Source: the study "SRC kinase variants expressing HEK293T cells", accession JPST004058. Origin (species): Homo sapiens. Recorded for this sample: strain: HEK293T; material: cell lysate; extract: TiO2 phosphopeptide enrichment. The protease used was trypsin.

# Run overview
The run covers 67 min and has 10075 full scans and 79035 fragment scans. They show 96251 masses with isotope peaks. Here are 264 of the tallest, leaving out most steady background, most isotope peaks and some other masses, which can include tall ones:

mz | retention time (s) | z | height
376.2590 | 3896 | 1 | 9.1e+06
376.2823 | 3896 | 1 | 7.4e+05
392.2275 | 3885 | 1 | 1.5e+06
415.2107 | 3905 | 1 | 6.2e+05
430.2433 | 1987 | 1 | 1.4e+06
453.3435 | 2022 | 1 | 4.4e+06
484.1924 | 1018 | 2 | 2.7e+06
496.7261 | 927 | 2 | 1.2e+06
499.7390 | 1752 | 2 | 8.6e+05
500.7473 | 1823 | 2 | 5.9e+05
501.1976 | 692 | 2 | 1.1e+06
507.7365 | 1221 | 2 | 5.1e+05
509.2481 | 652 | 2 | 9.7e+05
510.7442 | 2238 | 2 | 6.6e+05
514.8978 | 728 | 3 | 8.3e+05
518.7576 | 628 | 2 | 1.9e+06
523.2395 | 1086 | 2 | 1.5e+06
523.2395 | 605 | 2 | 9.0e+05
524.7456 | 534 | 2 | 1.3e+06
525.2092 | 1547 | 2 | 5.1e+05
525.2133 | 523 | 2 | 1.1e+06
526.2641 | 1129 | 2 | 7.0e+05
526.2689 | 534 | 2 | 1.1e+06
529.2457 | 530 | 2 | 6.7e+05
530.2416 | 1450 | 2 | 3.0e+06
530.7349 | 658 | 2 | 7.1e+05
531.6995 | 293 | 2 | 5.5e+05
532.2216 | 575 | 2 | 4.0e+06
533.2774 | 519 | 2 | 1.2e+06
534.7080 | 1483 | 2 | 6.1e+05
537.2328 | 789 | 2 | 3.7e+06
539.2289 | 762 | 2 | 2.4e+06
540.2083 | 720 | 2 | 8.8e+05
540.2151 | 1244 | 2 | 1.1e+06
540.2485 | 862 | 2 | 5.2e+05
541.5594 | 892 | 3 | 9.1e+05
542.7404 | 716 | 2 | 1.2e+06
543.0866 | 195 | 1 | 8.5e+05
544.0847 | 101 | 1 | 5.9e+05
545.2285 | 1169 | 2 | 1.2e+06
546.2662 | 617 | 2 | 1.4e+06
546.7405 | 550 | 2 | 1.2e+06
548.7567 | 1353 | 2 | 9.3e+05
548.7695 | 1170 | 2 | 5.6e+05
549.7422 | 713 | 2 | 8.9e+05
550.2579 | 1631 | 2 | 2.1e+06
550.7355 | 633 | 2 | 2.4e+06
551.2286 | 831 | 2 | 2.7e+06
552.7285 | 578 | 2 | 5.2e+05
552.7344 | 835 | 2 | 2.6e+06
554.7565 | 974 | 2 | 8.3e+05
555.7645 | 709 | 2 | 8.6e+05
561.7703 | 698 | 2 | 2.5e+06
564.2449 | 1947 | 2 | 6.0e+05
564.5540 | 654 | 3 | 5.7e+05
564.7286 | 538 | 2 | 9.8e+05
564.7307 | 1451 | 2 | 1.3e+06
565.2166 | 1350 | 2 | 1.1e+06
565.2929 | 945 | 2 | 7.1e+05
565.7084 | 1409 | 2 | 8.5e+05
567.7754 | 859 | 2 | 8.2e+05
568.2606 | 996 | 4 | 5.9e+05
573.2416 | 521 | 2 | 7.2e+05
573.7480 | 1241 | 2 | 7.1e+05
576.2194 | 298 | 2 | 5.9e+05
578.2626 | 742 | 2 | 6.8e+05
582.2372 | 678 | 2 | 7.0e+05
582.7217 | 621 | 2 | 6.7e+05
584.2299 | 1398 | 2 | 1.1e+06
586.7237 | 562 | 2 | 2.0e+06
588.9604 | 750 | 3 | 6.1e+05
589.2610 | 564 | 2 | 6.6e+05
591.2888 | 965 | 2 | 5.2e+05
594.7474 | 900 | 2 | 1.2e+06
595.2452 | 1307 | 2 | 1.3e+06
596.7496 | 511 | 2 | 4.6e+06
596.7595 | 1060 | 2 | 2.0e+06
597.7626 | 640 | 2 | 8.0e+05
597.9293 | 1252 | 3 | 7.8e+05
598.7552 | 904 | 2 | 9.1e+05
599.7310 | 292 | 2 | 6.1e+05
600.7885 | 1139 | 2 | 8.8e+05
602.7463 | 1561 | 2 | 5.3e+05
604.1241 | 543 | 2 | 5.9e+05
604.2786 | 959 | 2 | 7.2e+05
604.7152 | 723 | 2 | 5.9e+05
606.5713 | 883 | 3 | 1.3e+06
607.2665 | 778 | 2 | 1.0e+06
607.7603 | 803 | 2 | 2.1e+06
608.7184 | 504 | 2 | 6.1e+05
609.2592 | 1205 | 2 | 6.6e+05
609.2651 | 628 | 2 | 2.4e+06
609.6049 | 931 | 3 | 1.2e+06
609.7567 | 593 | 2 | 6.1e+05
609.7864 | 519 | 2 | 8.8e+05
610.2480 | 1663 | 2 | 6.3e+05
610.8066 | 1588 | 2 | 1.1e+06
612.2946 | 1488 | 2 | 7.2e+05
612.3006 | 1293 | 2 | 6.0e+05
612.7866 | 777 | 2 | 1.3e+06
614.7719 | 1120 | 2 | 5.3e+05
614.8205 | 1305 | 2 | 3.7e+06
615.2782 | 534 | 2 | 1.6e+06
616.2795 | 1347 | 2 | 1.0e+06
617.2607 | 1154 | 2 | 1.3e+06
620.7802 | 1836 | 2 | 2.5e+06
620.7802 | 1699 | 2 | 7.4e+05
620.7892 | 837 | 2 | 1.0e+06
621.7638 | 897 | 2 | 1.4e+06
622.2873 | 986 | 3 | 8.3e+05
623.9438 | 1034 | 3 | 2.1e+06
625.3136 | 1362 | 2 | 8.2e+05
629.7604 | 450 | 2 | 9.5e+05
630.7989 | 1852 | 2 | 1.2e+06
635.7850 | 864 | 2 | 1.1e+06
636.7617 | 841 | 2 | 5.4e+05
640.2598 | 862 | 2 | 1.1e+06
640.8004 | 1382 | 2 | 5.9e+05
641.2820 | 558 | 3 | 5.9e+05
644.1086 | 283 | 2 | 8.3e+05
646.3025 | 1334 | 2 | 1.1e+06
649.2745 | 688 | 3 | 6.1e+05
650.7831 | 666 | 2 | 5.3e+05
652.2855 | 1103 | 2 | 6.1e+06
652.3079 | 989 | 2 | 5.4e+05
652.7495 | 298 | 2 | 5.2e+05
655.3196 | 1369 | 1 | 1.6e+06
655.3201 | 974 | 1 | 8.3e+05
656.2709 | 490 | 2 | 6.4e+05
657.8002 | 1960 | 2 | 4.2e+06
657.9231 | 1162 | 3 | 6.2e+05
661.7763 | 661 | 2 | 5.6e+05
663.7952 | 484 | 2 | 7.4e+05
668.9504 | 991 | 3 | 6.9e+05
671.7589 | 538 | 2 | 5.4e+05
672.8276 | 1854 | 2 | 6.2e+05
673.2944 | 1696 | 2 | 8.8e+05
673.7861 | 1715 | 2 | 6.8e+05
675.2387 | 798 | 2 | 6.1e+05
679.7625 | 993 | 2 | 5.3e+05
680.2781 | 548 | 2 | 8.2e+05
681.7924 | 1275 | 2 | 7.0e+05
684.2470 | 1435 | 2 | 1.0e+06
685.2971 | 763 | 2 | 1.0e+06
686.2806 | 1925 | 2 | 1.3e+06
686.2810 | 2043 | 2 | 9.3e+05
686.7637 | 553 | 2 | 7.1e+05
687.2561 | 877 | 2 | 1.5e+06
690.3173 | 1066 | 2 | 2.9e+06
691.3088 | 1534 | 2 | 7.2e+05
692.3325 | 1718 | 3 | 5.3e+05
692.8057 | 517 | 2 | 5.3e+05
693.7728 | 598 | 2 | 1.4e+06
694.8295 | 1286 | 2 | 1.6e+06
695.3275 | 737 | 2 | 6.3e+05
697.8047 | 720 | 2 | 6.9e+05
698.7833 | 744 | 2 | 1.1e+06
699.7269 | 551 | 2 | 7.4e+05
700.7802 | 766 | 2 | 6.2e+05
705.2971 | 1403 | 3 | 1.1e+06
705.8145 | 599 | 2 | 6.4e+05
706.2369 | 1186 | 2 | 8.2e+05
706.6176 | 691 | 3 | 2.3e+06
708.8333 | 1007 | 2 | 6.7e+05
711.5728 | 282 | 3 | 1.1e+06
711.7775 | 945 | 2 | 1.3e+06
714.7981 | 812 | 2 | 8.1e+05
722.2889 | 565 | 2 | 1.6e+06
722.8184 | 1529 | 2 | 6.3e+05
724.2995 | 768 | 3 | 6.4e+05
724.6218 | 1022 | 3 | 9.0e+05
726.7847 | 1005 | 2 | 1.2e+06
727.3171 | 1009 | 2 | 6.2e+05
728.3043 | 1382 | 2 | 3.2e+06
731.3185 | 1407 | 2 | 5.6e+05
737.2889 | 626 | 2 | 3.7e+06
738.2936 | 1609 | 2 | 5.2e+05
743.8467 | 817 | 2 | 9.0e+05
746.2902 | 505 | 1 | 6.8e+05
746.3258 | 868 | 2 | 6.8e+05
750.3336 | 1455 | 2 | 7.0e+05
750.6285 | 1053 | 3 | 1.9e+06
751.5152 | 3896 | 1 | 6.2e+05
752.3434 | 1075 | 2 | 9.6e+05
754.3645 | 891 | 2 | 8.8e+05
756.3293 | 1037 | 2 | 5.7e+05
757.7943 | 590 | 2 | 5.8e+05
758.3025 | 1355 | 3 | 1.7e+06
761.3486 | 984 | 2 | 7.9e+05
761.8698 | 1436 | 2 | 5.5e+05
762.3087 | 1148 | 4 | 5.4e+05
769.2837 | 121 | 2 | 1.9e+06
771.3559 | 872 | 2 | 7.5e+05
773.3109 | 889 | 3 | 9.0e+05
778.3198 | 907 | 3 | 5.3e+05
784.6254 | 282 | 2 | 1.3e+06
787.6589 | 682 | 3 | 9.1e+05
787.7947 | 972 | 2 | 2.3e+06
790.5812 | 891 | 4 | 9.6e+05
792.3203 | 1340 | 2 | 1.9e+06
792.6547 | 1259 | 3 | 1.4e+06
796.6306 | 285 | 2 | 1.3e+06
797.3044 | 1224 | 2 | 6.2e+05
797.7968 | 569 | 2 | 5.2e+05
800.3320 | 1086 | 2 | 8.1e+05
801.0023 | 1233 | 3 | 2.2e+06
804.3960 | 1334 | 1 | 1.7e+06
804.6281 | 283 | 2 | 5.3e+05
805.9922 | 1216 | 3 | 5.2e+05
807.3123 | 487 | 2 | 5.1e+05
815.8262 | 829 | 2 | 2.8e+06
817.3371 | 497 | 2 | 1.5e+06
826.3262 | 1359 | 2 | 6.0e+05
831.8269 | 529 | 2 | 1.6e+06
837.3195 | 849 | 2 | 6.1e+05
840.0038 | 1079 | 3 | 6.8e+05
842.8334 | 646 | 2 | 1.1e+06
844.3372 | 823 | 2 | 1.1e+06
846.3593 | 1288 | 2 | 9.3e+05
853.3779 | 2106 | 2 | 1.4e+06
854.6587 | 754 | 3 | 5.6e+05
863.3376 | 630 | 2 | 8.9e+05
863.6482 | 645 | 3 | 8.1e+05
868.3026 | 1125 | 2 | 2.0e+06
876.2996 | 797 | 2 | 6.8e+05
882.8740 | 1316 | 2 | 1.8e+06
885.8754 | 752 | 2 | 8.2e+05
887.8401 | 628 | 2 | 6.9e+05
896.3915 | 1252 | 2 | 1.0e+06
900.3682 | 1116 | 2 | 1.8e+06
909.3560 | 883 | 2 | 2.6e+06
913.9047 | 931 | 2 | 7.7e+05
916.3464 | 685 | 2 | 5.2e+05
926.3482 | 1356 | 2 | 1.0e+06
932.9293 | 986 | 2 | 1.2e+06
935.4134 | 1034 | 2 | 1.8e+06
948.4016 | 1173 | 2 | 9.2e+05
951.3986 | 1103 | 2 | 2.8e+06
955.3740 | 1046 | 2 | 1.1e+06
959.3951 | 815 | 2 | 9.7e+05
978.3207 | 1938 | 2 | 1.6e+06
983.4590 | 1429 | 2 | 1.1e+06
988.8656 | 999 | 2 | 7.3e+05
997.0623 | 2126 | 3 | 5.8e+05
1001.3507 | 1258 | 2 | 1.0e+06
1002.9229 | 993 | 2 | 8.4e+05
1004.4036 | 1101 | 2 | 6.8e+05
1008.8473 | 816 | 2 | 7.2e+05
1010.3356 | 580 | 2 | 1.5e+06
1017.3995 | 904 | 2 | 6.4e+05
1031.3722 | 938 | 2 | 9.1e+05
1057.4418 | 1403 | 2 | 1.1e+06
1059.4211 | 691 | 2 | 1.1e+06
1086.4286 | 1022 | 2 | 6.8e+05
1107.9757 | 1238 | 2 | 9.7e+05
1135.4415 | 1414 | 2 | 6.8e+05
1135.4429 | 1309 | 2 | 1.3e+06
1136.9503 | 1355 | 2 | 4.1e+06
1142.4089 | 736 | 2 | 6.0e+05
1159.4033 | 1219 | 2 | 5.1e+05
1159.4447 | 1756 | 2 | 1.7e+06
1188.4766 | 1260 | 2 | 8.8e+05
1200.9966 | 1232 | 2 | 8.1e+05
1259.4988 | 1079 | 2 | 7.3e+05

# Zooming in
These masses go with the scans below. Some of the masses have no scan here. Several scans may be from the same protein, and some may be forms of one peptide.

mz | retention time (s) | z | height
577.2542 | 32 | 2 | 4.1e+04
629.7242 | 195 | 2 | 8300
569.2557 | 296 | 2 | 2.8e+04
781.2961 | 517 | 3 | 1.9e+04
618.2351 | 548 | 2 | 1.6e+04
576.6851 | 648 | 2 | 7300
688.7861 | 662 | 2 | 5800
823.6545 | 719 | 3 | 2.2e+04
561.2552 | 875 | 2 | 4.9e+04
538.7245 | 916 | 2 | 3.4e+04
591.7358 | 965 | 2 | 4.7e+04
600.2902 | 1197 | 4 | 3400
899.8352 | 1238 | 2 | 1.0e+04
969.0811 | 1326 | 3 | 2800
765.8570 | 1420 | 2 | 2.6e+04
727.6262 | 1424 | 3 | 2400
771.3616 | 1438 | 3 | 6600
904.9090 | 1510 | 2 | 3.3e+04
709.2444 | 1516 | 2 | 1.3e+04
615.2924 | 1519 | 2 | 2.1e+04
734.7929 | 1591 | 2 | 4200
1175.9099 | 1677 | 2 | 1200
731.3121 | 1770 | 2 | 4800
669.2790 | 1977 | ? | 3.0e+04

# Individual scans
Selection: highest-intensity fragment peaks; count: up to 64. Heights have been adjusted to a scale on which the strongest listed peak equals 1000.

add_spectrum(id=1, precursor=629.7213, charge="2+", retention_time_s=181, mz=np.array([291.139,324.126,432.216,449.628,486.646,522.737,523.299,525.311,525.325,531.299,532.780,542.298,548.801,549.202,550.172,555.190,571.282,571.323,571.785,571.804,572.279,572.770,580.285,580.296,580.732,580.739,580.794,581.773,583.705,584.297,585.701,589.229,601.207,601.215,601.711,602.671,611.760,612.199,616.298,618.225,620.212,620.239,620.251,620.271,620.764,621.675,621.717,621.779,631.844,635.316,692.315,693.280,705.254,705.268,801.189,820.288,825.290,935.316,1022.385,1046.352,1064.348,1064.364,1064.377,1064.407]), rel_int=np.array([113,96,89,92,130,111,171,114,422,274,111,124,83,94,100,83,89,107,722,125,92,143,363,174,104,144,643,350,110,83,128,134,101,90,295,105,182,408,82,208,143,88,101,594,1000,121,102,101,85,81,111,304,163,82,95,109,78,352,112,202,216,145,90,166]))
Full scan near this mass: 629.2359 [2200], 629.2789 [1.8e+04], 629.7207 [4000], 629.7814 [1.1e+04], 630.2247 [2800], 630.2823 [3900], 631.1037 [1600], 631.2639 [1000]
Possible identities: {"GHEDDSY[Phospho]EAR": "90%"}
Assigned peaks: b3 at 324.13 | p-H3PO4 2+ at 580.73 | y4-NH3 at 601.21 | y9 2+ at 601.22 | y4 at 618.23 | y5 at 705.25 | y6 at 820.29 | y7 at 935.32 | y8-H2O at 1046.35 | y8 at 1064.36

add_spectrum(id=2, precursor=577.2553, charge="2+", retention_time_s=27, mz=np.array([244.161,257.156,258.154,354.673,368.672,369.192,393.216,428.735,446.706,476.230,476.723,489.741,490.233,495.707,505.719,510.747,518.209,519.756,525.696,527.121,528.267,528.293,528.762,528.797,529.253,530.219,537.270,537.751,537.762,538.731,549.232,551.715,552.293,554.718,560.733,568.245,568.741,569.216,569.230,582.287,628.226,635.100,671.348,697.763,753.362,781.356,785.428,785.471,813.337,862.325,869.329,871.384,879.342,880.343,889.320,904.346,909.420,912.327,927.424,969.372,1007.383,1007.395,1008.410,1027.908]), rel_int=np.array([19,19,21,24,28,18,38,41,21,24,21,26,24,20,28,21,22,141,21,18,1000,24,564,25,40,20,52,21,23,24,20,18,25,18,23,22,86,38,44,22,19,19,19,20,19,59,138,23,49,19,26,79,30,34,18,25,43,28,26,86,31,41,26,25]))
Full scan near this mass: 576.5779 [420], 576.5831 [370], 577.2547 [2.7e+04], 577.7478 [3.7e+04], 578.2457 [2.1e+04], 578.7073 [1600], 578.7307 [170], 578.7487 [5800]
Possible identities: {"SNS[Phospho]PRGEAQK": "70%", "S[Phospho]NSPRGEAQK": "20%"}
Assigned peaks, taking the likeliest candidate: y7 2+ at 393.22 | y8 2+ at 476.72 | p-H3PO4 2+ at 528.27 | p-H2O 2+ at 568.25 | p-NH3 2+ at 568.74 | y6-NH3 at 671.35 | b8-H3PO4 at 781.36 | y7 at 785.43 | b8-NH3 at 862.33 | b8 at 879.34 | b9-H3PO4 at 909.42 | b9 at 1007.40

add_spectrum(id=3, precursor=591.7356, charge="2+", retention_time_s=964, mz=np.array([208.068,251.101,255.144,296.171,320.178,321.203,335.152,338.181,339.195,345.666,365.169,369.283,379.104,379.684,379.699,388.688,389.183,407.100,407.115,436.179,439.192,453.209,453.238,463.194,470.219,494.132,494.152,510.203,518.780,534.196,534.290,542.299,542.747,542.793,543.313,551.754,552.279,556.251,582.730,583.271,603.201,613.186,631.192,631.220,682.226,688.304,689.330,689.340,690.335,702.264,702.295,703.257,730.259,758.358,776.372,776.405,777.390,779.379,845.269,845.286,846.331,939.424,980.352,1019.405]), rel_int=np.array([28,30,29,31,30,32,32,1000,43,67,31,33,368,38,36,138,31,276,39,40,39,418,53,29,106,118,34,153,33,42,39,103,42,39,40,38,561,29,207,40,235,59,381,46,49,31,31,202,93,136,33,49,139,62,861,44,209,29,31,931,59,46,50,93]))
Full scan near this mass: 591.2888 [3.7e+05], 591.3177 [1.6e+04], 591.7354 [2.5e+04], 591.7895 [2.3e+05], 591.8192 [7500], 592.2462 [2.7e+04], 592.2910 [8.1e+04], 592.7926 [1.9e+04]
Possible identities: {"Y[Phospho]YSHVDYR": "70%", "YY[Phospho]SHVDYR": "30%"}
Assigned peaks, taking the likeliest candidate: int YS at 251.10 | y2 at 338.18 | a2 at 379.10 | y6-H2O 2+ at 379.68 | y6 2+ at 388.69 | b2 at 407.10 | y3-NH3 at 436.18 | int SHVD at 439.19 | y3 at 453.21 | y7 2+ at 470.22 | b3 at 494.13 | p-H3PO4 2+ at 542.75 | y4 at 552.28 | p-H2O 2+ at 582.73 | b4-H2O at 613.19 | b4 at 631.19 | y5 at 689.34 | a5 at 702.26 | b5 at 730.26 | y6-H2O at 758.36 | y6 at 776.37 | b6 at 845.29 | y7 at 939.42

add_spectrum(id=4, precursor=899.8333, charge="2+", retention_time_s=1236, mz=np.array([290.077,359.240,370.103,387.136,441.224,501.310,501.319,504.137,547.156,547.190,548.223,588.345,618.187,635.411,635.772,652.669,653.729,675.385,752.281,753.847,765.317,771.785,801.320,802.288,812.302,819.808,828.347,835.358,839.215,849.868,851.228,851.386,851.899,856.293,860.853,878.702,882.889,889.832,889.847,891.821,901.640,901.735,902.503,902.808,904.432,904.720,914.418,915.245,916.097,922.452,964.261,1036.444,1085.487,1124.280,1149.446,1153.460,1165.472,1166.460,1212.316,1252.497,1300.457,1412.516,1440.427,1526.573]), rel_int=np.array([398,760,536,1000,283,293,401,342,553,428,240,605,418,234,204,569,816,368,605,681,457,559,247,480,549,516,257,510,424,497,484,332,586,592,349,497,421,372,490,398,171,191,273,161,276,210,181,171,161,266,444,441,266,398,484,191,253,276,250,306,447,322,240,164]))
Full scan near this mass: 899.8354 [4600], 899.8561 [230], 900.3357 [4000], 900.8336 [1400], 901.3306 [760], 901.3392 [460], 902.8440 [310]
Possible identities: {"C[Carbamidomethyl]PEC[Carbamidomethyl]SY[Phospho]SC[Carbamidomethyl]SSAAALR": "80%", "C[Carbamidomethyl]PEC[Carbamidomethyl]SYS[Phospho]C[Carbamidomethyl]SSAAALR": "10%", "C[Carbamidomethyl]PEC[Carbamidomethyl]S[Phospho]YSC[Carbamidomethyl]SSAAALR": "5%"}
Assigned peaks, taking the likeliest candidate: y3 at 359.24 | b3 at 387.14 | y5 at 501.31 | b4 at 547.16 | y6 at 588.35 | y7 at 675.39 | y14 2+ at 819.81 | y9-H2O at 904.43 | y9 at 922.45 | b7 at 964.26 | b8 at 1124.28 | y10 at 1165.47 | y11 at 1252.50 | y12 at 1412.52 | b12 at 1440.43

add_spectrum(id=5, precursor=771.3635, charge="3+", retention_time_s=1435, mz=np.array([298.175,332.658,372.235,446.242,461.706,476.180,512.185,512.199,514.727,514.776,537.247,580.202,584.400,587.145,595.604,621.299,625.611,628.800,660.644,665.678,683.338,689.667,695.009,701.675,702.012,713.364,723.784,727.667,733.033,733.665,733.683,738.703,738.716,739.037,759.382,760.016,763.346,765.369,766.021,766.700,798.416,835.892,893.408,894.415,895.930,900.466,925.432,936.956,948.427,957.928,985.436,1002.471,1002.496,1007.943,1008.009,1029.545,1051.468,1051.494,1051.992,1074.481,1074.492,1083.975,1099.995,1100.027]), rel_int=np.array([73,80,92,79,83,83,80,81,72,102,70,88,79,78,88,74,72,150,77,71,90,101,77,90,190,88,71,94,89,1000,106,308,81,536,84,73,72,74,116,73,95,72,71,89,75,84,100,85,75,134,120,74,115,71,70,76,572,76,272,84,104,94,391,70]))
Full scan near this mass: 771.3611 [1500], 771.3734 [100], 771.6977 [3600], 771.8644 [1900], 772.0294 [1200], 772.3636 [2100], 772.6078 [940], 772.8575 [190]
Possible identities: {"IPSTENSSQEISVEERT[Phospho]PTK": "50%", "IPSTENSSQEIS[Phospho]VEERTPTK": "25%", "IPSTENSSQEISVEERTPT[Phospho]K": "10%"}
Assigned peaks, taking the likeliest candidate: b3 at 298.18 | y5-H2O 2+ at 332.66 | y7-H2O 2+ at 461.71 | y9-H3PO4 2+ at 514.78 | y19 3+ at 733.67 | p-H3PO4 3+ at 738.70 | p-H3PO4 3+ iso1 at 739.04 | p-H2O 3+ at 765.37 | y14 2+ at 835.89 | y16-H2O 2+ at 948.43 | y18-H3PO4 2+ at 1002.47 | y17 2+ at 1007.94 | y18 2+ at 1051.47 | b19-H2O 2+ at 1074.48 | y19 2+ at 1100.00

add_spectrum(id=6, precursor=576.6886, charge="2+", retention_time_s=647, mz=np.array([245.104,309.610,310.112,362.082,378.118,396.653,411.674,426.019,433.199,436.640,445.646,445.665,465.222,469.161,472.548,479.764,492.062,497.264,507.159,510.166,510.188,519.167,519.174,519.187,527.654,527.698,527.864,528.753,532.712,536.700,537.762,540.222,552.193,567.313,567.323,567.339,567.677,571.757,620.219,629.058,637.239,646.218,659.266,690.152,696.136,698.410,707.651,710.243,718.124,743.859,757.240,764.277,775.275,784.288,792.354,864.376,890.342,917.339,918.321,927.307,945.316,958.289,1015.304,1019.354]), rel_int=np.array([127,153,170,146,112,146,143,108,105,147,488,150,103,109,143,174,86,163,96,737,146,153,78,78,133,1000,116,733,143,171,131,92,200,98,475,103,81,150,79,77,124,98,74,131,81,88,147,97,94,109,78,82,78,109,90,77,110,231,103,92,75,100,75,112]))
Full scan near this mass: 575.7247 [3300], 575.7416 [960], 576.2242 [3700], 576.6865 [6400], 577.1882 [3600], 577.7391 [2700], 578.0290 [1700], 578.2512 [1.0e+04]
Possible identities: {"HGS[Phospho]FHEDED": "99%"}
Assigned peaks: b3 at 362.08 | y3 at 378.12 | b7-H3PO4 2+ at 396.65 | b7-H2O 2+ at 436.64 | b7 2+ at 445.65 | y4 at 507.16 | b8 2+ at 510.17 | p-H3PO4 2+ at 527.70 | p-H2O 2+ at 567.68 | b5 at 646.22 | b6-H2O at 757.24 | y8-H3PO4 at 917.34 | y7 at 958.29 | y8 at 1015.30

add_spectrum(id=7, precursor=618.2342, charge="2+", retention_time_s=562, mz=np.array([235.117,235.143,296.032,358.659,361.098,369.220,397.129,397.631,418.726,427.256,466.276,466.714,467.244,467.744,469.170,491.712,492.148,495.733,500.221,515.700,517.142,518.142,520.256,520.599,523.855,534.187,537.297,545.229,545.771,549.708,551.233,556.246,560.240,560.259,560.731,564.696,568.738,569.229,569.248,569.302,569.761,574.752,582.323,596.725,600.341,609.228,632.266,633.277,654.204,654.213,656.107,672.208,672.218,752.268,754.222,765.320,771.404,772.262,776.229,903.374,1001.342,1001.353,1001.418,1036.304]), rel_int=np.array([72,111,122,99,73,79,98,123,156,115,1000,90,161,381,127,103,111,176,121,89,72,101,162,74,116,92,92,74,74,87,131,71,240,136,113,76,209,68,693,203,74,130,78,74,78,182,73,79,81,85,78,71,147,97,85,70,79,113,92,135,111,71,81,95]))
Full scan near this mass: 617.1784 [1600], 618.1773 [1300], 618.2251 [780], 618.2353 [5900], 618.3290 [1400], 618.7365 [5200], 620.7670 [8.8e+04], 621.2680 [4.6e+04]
Possible identities: {"HPS[Phospho]GGSS[Phospho]PPPR": "65%", "HPSGGS[Phospho]S[Phospho]PPPR": "30%"}
Assigned peaks, taking the likeliest candidate: b2 at 235.12 | y3 at 369.22 | y4 at 466.28 | y10 2+ at 549.71 | p-H3PO4 2+ at 569.25 | p-H2O 2+ at 609.23 | y5 at 633.28 | b7-H3PO4 at 672.22 | y9-H3PO4 at 903.37 | y9 at 1001.35

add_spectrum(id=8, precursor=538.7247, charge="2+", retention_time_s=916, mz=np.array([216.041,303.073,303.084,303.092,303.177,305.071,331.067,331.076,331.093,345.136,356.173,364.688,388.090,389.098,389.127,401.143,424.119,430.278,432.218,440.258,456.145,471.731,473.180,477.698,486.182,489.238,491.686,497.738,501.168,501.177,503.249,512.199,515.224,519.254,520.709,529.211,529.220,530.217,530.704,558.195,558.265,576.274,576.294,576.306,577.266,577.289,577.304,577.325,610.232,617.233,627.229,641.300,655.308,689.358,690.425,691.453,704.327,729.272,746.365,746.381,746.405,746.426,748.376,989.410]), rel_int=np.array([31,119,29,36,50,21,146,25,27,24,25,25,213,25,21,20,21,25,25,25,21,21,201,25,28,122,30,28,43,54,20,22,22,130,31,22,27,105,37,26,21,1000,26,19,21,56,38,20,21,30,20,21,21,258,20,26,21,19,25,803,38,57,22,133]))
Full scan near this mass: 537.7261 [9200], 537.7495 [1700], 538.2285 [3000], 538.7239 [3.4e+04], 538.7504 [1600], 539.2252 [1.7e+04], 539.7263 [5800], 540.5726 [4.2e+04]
Possible identities: {"SY[Phospho]GLGSEQR": "99%"}
Assigned peaks: Imm-Y(ph) at 216.04 | a2 at 303.07 | y2 at 303.18 | b2 at 331.07 | y7-H2O 2+ at 364.69 | b3 at 388.09 | y3 at 432.22 | a4 at 473.18 | b4 at 501.18 | y4 at 519.25 | p-NH3 2+ at 530.22 | b5 at 558.20 | y5-H2O at 558.27 | y5 at 576.27 | y6 at 689.36 | y7 at 746.38 | y8 at 989.41

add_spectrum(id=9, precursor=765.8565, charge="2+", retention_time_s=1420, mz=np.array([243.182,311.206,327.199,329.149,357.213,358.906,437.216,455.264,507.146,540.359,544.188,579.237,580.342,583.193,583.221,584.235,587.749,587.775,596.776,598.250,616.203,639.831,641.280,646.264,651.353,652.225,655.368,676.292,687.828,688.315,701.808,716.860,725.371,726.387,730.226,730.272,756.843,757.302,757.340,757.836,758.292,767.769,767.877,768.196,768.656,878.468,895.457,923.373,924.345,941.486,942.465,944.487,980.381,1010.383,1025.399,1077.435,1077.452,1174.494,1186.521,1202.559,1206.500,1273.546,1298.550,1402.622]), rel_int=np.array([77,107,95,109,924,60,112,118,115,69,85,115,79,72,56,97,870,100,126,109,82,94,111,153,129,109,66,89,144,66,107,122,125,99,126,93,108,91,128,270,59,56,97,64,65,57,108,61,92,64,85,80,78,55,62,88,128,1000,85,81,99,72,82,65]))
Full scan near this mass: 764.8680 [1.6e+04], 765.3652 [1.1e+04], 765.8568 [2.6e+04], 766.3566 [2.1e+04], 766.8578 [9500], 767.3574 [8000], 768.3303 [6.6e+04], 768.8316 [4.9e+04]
Possible identities: {"KLDPPGGQFY[Phospho]NSK": "90%"}
Assigned peaks: b3 at 357.21 | int PPGGQ at 437.22 | y10-NH3 2+ at 579.24 | y10 2+ at 587.75 | y12 2+ at 701.81 | p-H3PO4 2+ at 716.86 | p-H2O 2+ at 756.84 | p-NH3 2+ at 757.34 | y7 at 923.37 | y8 at 980.38 | y9 at 1077.44 | y10 at 1174.49 | y12 at 1402.62

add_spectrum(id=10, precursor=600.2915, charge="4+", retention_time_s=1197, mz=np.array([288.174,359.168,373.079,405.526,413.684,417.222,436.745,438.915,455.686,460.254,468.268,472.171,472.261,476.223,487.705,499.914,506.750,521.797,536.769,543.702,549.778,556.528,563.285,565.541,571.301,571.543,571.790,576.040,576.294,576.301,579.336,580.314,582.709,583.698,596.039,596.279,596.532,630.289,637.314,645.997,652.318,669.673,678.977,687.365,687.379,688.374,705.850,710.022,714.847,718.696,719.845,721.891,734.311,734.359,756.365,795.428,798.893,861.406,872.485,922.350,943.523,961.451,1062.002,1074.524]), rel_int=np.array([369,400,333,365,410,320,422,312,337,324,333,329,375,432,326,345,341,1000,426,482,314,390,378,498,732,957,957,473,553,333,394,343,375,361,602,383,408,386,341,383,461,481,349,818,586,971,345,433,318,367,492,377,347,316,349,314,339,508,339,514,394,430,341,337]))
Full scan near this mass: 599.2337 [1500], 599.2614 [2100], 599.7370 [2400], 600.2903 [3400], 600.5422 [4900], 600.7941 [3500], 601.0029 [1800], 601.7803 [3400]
Possible identities: {"KESKEEETS[Phospho]IDVAGKPNEVTK": "60%", "KES[Phospho]KEEETSIDVAGKPNEVTK": "20%", "KESKEEET[Phospho]SIDVAGKPNEVTK": "10%"}
Assigned peaks, taking the likeliest candidate: y8 2+ at 436.75 | y9 2+ at 472.26 | y10 2+ at 521.80 | p-NH3 4+ at 596.04 | y6 at 687.37 | b13-H3PO4 2+ at 714.85 | y8 at 872.49 | y9 at 943.52 | b8 at 961.45 | y19-H2O 2+ at 1062.00

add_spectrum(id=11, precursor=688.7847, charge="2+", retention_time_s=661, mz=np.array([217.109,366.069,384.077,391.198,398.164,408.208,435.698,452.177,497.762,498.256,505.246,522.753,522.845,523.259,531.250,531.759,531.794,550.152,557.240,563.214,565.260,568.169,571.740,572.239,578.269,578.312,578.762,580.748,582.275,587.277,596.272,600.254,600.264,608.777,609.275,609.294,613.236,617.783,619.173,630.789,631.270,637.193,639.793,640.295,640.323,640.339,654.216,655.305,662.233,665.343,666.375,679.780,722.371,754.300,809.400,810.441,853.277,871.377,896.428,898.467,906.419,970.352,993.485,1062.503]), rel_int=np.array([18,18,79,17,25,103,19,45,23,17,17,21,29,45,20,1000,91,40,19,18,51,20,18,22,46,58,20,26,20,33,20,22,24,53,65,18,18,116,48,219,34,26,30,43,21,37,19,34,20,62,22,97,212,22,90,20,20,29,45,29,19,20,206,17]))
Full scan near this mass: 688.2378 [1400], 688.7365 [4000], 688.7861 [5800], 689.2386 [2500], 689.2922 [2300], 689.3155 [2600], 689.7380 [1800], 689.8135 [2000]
Possible identities: {"DTS[Phospho]PSSGSAVSSSK": "99%"}
Assigned peaks: b3-H2O at 366.07 | b3 at 384.08 | y4 at 408.21 | y12-H3PO4 2+ at 531.76 | b5-H2O at 550.15 | b5 at 568.17 | y12-H2O 2+ at 571.74 | y12-NH3 2+ at 572.24 | y6 at 578.31 | y12 2+ at 580.75 | y13-H3PO4 2+ at 582.28 | y13 2+ at 631.27 | b6-H2O at 637.19 | p-H3PO4 2+ at 639.79 | p-H3PO4 2+ iso1 at 640.30 | y7 at 665.34 | p-H2O 2+ at 679.78 | y8 at 722.37 | y9 at 809.40 | b10-H3PO4 at 871.38 | y10 at 896.43 | y11 at 993.49 | y12-H3PO4 at 1062.50

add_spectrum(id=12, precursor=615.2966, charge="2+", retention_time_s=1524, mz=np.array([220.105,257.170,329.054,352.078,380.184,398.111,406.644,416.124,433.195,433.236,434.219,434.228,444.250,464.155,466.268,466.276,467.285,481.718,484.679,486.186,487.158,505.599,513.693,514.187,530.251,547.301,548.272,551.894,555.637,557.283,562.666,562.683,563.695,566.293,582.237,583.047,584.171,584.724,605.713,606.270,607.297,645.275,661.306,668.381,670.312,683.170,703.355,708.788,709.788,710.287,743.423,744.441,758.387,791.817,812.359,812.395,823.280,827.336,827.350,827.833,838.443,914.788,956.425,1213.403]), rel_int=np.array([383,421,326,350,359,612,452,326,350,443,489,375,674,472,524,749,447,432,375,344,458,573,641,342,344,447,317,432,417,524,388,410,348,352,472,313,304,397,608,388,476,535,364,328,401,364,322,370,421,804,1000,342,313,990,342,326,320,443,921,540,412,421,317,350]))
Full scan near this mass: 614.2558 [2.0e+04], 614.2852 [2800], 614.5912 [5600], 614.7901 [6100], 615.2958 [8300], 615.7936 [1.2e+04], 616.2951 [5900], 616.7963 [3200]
Possible identities: {"ATY[Phospho]APVISAEK": "65%"}
Assigned peaks: b3-H2O at 398.11 | b3 at 416.12 | y4 at 434.23 | b4 at 487.16 | y5 at 547.30 | y7 at 743.42

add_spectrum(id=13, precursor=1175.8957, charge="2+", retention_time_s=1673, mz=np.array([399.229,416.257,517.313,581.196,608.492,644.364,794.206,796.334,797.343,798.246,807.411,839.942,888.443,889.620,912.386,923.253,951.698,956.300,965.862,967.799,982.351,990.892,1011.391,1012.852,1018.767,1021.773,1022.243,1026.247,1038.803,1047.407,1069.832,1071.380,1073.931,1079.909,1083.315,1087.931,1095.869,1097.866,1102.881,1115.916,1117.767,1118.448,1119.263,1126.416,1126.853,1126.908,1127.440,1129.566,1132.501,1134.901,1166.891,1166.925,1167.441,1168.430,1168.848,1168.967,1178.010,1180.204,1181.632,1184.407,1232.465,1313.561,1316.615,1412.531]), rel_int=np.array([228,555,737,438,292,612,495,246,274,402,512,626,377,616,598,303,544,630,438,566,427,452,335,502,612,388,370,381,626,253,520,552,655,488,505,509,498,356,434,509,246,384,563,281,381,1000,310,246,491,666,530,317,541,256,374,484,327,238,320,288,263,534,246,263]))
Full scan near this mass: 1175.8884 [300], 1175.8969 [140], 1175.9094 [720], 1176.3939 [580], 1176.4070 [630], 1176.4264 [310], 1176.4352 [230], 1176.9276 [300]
Possible identities: {"KTS[Phospho]S[Phospho]DDES[Phospho]EEDEDDLLQR": "35%", "KT[Phospho]SS[Phospho]DDES[Phospho]EEDEDDLLQR": "15%", "KT[Phospho]S[Phospho]SDDES[Phospho]EEDEDDLLQR": "15%"}
Assigned peaks, taking the likeliest candidate: y3-NH3 at 399.23 | y3 at 416.26 | b5-H3PO4 at 581.20 | y5 at 644.36 | b6 at 794.21 | y7 at 888.44 | b7 at 923.25 | p-H3PO4 2+ at 1126.91 | y9 at 1132.50 | p-H2O 2+ at 1166.89

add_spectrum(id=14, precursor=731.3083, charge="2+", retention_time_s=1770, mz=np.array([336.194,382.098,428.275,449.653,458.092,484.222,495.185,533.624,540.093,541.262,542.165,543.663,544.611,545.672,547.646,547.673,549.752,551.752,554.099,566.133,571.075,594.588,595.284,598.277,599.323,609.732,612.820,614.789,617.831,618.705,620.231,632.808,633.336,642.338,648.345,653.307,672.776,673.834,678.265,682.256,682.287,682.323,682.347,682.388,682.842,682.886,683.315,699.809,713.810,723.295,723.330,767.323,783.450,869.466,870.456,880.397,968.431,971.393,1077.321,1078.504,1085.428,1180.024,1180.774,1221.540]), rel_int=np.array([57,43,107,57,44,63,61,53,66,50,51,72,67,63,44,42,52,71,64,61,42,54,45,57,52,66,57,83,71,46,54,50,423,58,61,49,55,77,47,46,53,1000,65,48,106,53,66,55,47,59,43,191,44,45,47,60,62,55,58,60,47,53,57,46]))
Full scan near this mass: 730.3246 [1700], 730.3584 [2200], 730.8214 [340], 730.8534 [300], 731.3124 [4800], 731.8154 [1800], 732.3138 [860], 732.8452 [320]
Possible identities: {"S[Phospho]VDISLGDS[Phospho]PRR": "99%"}
Assigned peaks: b3 at 382.10 | y3 at 428.28 | y8 2+ at 484.22 | b4 at 495.19 | y10 2+ at 598.28 | p-H3PO4 2+ at 682.32 | y6 at 767.32 | y8-H3PO4 at 869.47 | y7 at 880.40

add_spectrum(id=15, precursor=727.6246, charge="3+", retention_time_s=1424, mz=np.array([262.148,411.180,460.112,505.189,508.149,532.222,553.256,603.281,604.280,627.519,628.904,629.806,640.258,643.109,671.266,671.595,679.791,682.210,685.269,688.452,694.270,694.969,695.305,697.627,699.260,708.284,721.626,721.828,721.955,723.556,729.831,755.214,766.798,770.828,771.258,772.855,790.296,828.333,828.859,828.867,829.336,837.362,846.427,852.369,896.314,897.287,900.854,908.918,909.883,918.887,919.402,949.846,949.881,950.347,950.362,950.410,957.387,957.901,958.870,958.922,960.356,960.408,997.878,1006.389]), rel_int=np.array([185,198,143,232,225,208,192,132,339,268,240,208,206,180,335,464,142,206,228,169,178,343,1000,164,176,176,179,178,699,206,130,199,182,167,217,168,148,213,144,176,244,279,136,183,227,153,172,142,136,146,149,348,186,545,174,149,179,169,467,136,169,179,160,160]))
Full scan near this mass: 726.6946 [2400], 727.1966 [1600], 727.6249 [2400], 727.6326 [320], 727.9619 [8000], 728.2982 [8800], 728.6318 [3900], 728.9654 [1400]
Possible identities: {"TYY[Phospho]ESVRTPGTY[Phospho]PEDSR": "50%", "TYY[Phospho]ESVRTPGT[Phospho]YPEDSR": "15%", "TYY[Phospho]ESVRT[Phospho]PGTYPEDSR": "10%", "TY[Phospho]YESVRTPGTY[Phospho]PEDSR": "5%"}
Assigned peaks, taking the likeliest candidate: y2 at 262.15 | int Y[Phospho]ES at 460.11 | b3 at 508.15 | y5 at 603.28 | y11-NH3 2+ at 671.27 | y11 2+ at 679.79 | p-H3PO4 3+ at 694.97 | p-H2O 3+ at 721.63 | p-NH3 3+ at 721.96 | y13 2+ at 772.86 | y14-NH3 2+ at 828.86 | b13-H2O 2+ at 829.34 | y14 2+ at 837.36 | y15-H2O 2+ at 949.88 | y15-NH3 2+ at 950.36 | y15 2+ at 958.87 | b15 2+ at 960.36

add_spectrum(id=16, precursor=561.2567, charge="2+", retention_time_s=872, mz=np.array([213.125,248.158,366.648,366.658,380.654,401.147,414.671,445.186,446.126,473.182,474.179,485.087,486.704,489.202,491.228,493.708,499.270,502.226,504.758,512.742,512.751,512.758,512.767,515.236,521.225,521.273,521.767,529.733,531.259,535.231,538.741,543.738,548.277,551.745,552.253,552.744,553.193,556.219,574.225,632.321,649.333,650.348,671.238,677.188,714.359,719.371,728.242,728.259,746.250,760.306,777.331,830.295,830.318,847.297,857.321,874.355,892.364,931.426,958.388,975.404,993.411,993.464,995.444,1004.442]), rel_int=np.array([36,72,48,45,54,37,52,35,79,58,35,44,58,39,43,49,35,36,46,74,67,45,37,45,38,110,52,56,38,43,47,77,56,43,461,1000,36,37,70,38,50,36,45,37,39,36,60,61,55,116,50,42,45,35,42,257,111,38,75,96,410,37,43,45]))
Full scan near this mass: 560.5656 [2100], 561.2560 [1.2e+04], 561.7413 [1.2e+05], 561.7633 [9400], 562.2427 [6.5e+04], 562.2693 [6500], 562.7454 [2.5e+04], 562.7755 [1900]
Possible identities: {"KTY[Phospho]TWNTK": "99%"}
Assigned peaks: b2-NH3 at 213.13 | y2 at 248.16 | b5 2+ at 380.65 | a3 at 445.19 | b3 at 473.18 | y4-NH3 at 531.26 | y4 at 548.28 | p-H2O 2+ at 552.25 | p-NH3 2+ at 552.74 | b4-H2O at 556.22 | b4 at 574.23 | y5 at 649.33 | b5 at 760.31 | b6-NH3 at 857.32 | b6 at 874.36 | y6 at 892.36 | b7-NH3 at 958.39 | b7 at 975.40 | y7 at 993.41

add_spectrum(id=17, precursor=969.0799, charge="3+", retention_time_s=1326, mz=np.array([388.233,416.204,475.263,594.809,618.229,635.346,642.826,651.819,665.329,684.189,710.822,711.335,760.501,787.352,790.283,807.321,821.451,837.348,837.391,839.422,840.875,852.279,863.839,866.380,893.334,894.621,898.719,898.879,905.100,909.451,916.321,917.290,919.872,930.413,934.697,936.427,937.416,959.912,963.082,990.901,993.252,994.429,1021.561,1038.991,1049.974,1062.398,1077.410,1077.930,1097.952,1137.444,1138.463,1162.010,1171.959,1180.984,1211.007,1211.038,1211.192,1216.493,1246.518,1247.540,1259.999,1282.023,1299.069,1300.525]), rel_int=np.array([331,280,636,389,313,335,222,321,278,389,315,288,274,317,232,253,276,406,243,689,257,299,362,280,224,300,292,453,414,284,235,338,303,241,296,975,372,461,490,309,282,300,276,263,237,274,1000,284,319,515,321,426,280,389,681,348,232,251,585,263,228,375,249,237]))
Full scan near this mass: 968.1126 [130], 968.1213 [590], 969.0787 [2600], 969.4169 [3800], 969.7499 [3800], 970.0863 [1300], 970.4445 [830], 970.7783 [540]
Possible identities: {"VNEAAPEKPQDDSGTAGGIS[Phospho]S[Phospho]TSASVNR": "30%", "VNEAAPEKPQDDS[Phospho]GTAGGISS[Phospho]TSASVNR": "10%", "VNEAAPEKPQDDSGTAGGIS[Phospho]ST[Phospho]SASVNR": "10%", "VNEAAPEKPQDDSGTAGGIS[Phospho]STS[Phospho]ASVNR": "10%"}
Assigned peaks, taking the likeliest candidate: y3 at 388.23 | y4 at 475.26 | b14-H2O 2+ at 710.82 | b7 at 711.34 | b8 at 839.42 | y17 2+ at 863.84 | p-H3PO4 3+ at 936.43 | p-H2O 3+ at 963.08 | b20-NH3 2+ at 994.43 | b21-H2O 2+ at 1077.41 | b21-NH3 2+ at 1077.93 | y21 2+ at 1097.95 | y23-H3PO4 2+ at 1162.01 | b23-NH3 2+ at 1171.96 | y23 2+ at 1211.01 | y24 2+ at 1246.52 | y25 2+ at 1282.02 | b26-NH3 2+ at 1300.53

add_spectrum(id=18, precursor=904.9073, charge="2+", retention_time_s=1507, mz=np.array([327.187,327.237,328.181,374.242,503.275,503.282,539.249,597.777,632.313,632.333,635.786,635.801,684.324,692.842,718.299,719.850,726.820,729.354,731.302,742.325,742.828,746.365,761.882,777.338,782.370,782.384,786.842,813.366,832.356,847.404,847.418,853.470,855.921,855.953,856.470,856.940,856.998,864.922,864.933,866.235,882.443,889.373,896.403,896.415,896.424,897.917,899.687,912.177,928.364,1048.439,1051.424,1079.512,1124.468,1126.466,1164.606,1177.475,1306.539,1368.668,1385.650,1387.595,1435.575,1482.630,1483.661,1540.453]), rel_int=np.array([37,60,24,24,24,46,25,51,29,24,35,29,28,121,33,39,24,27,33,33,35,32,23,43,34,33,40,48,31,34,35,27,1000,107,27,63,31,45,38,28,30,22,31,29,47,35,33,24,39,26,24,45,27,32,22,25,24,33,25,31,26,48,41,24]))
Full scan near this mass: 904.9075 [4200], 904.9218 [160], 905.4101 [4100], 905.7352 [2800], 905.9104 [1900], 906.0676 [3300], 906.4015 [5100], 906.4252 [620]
Possible identities: {"[Acetyl]-AAAAPDSRVS[Phospho]EEENLK": "95%"}
Assigned peaks: y3 at 374.24 | y4 at 503.28 | b6 at 539.25 | y5 at 632.33 | y10 2+ at 635.79 | y12-H3PO4 2+ at 692.84 | b13 2+ at 718.30 | y13 2+ at 777.34 | b8 at 782.38 | p-H3PO4 2+ at 855.92 | p-NH3 2+ at 896.40 | y7 at 928.36 | b10 at 1048.44 | b11-H3PO4 at 1079.51 | b11 at 1177.48 | b12 at 1306.54 | b13 at 1435.58 | y12 at 1482.63

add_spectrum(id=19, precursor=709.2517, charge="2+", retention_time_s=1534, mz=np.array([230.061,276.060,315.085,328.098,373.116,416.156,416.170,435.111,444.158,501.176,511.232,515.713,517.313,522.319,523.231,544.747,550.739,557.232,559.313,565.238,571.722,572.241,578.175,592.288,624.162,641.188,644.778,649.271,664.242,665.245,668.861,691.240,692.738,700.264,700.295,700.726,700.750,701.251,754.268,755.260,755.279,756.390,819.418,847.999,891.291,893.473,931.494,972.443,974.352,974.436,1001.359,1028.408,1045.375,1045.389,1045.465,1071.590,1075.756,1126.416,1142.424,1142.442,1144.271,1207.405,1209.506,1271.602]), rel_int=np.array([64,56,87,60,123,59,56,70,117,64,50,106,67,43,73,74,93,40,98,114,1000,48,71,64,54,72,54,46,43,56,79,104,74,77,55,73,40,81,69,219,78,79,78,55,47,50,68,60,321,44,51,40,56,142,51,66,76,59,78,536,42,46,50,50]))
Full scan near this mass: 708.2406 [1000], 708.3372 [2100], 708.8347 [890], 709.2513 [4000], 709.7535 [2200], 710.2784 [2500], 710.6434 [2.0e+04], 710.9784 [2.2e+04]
Possible identities: {"C[Carbamidomethyl]DPAGYY[Phospho]C[Carbamidomethyl]GFK": "98%"}
Assigned peaks: b2 at 276.06 | b3 at 373.12 | b4 at 444.16 | b5 at 501.18 | y4 at 511.23 | y9 2+ at 571.72 | b6 at 664.24 | p-NH3 2+ at 700.75 | y5 at 754.27 | y7 at 974.35 | y8 at 1045.39 | y9 at 1142.44

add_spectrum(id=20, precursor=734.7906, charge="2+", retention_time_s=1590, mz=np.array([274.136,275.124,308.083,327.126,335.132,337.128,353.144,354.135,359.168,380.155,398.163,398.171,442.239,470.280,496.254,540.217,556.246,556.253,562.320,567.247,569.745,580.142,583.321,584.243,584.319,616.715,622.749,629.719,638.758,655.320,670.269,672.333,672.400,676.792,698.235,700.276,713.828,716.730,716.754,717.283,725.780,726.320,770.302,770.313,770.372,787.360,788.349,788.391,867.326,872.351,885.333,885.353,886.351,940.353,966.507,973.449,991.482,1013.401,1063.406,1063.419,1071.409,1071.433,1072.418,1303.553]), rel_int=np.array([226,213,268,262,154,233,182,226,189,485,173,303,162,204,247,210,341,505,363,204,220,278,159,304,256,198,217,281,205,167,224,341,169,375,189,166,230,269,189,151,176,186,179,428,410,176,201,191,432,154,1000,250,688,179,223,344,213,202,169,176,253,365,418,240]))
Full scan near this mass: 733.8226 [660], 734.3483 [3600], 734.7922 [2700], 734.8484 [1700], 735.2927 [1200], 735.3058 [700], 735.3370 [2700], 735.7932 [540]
Possible identities: {"[Gln->pyro-Glu]-QNTAWDTETS[Phospho]PR": "55%", "[Gln->pyro-Glu]-QNTAWDTET[Phospho]SPR": "35%"}
Assigned peaks, taking the likeliest candidate: b3 at 327.13 | int TAW at 359.17 | b4-H2O at 380.16 | b4 at 398.17 | y4-H3PO4 at 442.24 | y4 at 540.22 | a5 at 556.25 | b5 at 584.24 | y11-H2O 2+ at 670.27 | y6-H3PO4 at 672.33 | p-H2O 2+ at 725.78 | y6 at 770.31 | y7-H3PO4 at 787.36 | y7-H2O at 867.33 | y7 at 885.33 | y8-H3PO4 at 973.45 | y8 at 1071.41

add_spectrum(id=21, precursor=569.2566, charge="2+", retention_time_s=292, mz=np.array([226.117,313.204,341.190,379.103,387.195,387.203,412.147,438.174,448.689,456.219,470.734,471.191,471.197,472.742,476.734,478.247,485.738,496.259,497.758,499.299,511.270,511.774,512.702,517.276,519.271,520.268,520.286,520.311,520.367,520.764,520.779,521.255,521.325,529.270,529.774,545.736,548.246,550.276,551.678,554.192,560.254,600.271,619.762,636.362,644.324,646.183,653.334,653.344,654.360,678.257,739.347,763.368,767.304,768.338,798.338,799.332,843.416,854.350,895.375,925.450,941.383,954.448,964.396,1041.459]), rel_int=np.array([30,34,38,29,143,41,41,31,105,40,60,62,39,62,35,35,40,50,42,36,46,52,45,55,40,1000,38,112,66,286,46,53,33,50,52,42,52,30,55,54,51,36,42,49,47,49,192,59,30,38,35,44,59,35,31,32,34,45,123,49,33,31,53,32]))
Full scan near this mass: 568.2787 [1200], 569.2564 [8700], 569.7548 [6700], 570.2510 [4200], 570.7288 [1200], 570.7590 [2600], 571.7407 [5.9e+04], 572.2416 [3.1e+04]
Possible identities: {"PVSGSRS[Phospho]PDR": "45%"}
Assigned peaks: y3 at 387.20 | y4-H3PO4 at 456.22 | y8 2+ at 471.20 | p-H3PO4 2+ at 520.27 | y4 at 554.19 | p-H2O 2+ at 560.25 | b7-H3PO4 at 653.33 | y8-H3PO4 at 843.42 | y7 at 854.35 | y8 at 941.38

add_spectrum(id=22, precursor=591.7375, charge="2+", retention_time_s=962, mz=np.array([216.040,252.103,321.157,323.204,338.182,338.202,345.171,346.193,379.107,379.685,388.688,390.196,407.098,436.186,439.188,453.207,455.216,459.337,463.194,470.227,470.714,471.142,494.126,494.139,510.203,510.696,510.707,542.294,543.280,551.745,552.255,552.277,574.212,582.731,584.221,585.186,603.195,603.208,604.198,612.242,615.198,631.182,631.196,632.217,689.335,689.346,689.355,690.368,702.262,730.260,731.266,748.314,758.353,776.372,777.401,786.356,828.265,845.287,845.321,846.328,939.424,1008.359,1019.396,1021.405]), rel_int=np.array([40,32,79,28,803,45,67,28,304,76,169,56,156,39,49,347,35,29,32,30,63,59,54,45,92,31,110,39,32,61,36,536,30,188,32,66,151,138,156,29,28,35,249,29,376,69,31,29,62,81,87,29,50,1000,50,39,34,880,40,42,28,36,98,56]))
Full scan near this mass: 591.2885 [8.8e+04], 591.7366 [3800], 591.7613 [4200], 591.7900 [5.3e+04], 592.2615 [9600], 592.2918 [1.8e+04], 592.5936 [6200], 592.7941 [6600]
Possible identities: {"YY[Phospho]SHVDYR": "65%", "Y[Phospho]YSHVDYR": "30%"}
Assigned peaks, taking the likeliest candidate: Imm-Y(ph) at 216.04 | y2-NH3 at 321.16 | y2 at 338.18 | y5 2+ at 345.17 | a2 at 379.11 | y6-H2O 2+ at 379.69 | y6 2+ at 388.69 | b2 at 407.10 | y3-NH3 at 436.19 | y3 at 453.21 | b3 at 494.13 | y7 2+ at 510.20 | y7 2+ iso1 at 510.71 | y4 at 552.28 | p-H2O 2+ at 582.73 | a4 at 603.20 | b4 at 631.20 | y5 at 689.34 | a5 at 702.26 | b5 at 730.26 | y6-H2O at 758.35 | y6 at 776.37 | b6 at 845.29 | b7 at 1008.36 | y7 at 1019.40

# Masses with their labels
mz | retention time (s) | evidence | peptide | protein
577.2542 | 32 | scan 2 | SNS[Phospho]PRGEAQK (site uncertain) | SPEN
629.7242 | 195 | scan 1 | GHEDDSY[Phospho]EAR | ADNP
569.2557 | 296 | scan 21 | PVSGSRS[Phospho]PDR (only a guess) | NKAP, if the peptide is right
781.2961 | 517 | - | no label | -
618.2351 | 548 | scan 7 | HPS[Phospho]GGSS[Phospho]PPPR (site uncertain) | PLEKHA7
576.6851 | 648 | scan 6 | HGS[Phospho]FHEDED | SPEN
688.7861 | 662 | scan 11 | DTS[Phospho]PSSGSAVSSSK | PPHLN1
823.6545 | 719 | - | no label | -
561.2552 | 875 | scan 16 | KTY[Phospho]TWNTK | PRPF40A
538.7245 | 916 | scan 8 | SY[Phospho]GLGSEQR | ADNP
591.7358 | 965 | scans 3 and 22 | Y[Phospho]YSHVDYR (site uncertain) | PPHLN1
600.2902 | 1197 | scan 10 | KESKEEETS[Phospho]IDVAGKPNEVTK (site uncertain) | SLC16A1
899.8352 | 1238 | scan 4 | C[Carbamidomethyl]PEC[Carbamidomethyl]SY[Phospho]SC[Carbamidomethyl]SSAAALR (site uncertain) | ZFP64
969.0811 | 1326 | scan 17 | VNEAAPEKPQDDSGTAGGIS[Phospho]S[Phospho]TSASVNR (only a guess) | UBR4, if the peptide is right
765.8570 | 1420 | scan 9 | KLDPPGGQFY[Phospho]NSK | CD2BP2
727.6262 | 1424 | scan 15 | TYY[Phospho]ESVRTPGTY[Phospho]PEDSR (site uncertain) | SPEN
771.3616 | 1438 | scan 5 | IPSTENSSQEISVEERT[Phospho]PTK (site uncertain) | SPEN
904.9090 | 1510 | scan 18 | [Acetyl]-AAAAPDSRVS[Phospho]EEENLK | RRP15
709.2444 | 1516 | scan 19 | C[Carbamidomethyl]DPAGYY[Phospho]C[Carbamidomethyl]GFK | PSMA6
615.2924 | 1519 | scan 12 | ATY[Phospho]APVISAEK (uncertain) | TUBA1B (or a close relative), if the peptide is right
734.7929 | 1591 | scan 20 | [Gln->pyro-Glu]-QNTAWDTETS[Phospho]PR (site uncertain) | TNRC6A
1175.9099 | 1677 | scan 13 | KTS[Phospho]S[Phospho]DDES[Phospho]EEDEDDLLQR (only a guess) | UTP18, if the peptide is right
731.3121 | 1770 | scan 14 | S[Phospho]VDISLGDS[Phospho]PRR | PLEKHA7
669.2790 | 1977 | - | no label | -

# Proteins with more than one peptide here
- Scans 1 and 8: 2 peptides of Activity-dependent neuroprotector homeobox protein (ADNP, Q9H2P0). These scans cover residues 377-385 and 758-767 of its 1102 residues.
- Scans 2, 5, 6 and 15: 4 peptides of Msx2-interacting protein (SPEN, Q96T58). These scans cover residues 631-647, 1266-1274, 1855-1864 and 2405-2424 of its 3664 residues.
- Scans 3, 11 and 22: 2 peptides of Periphilin-1 (PPHLN1, Q8NEY8). These scans cover residues 52-59 and 203-216 of its 458 residues.
- Scans 7 and 14: 2 peptides of Pleckstrin homology domain-containing family A member 7 (PLEKHA7, Q6IQ23). These scans cover residues 479-489 and 604-615 of its 1121 residues.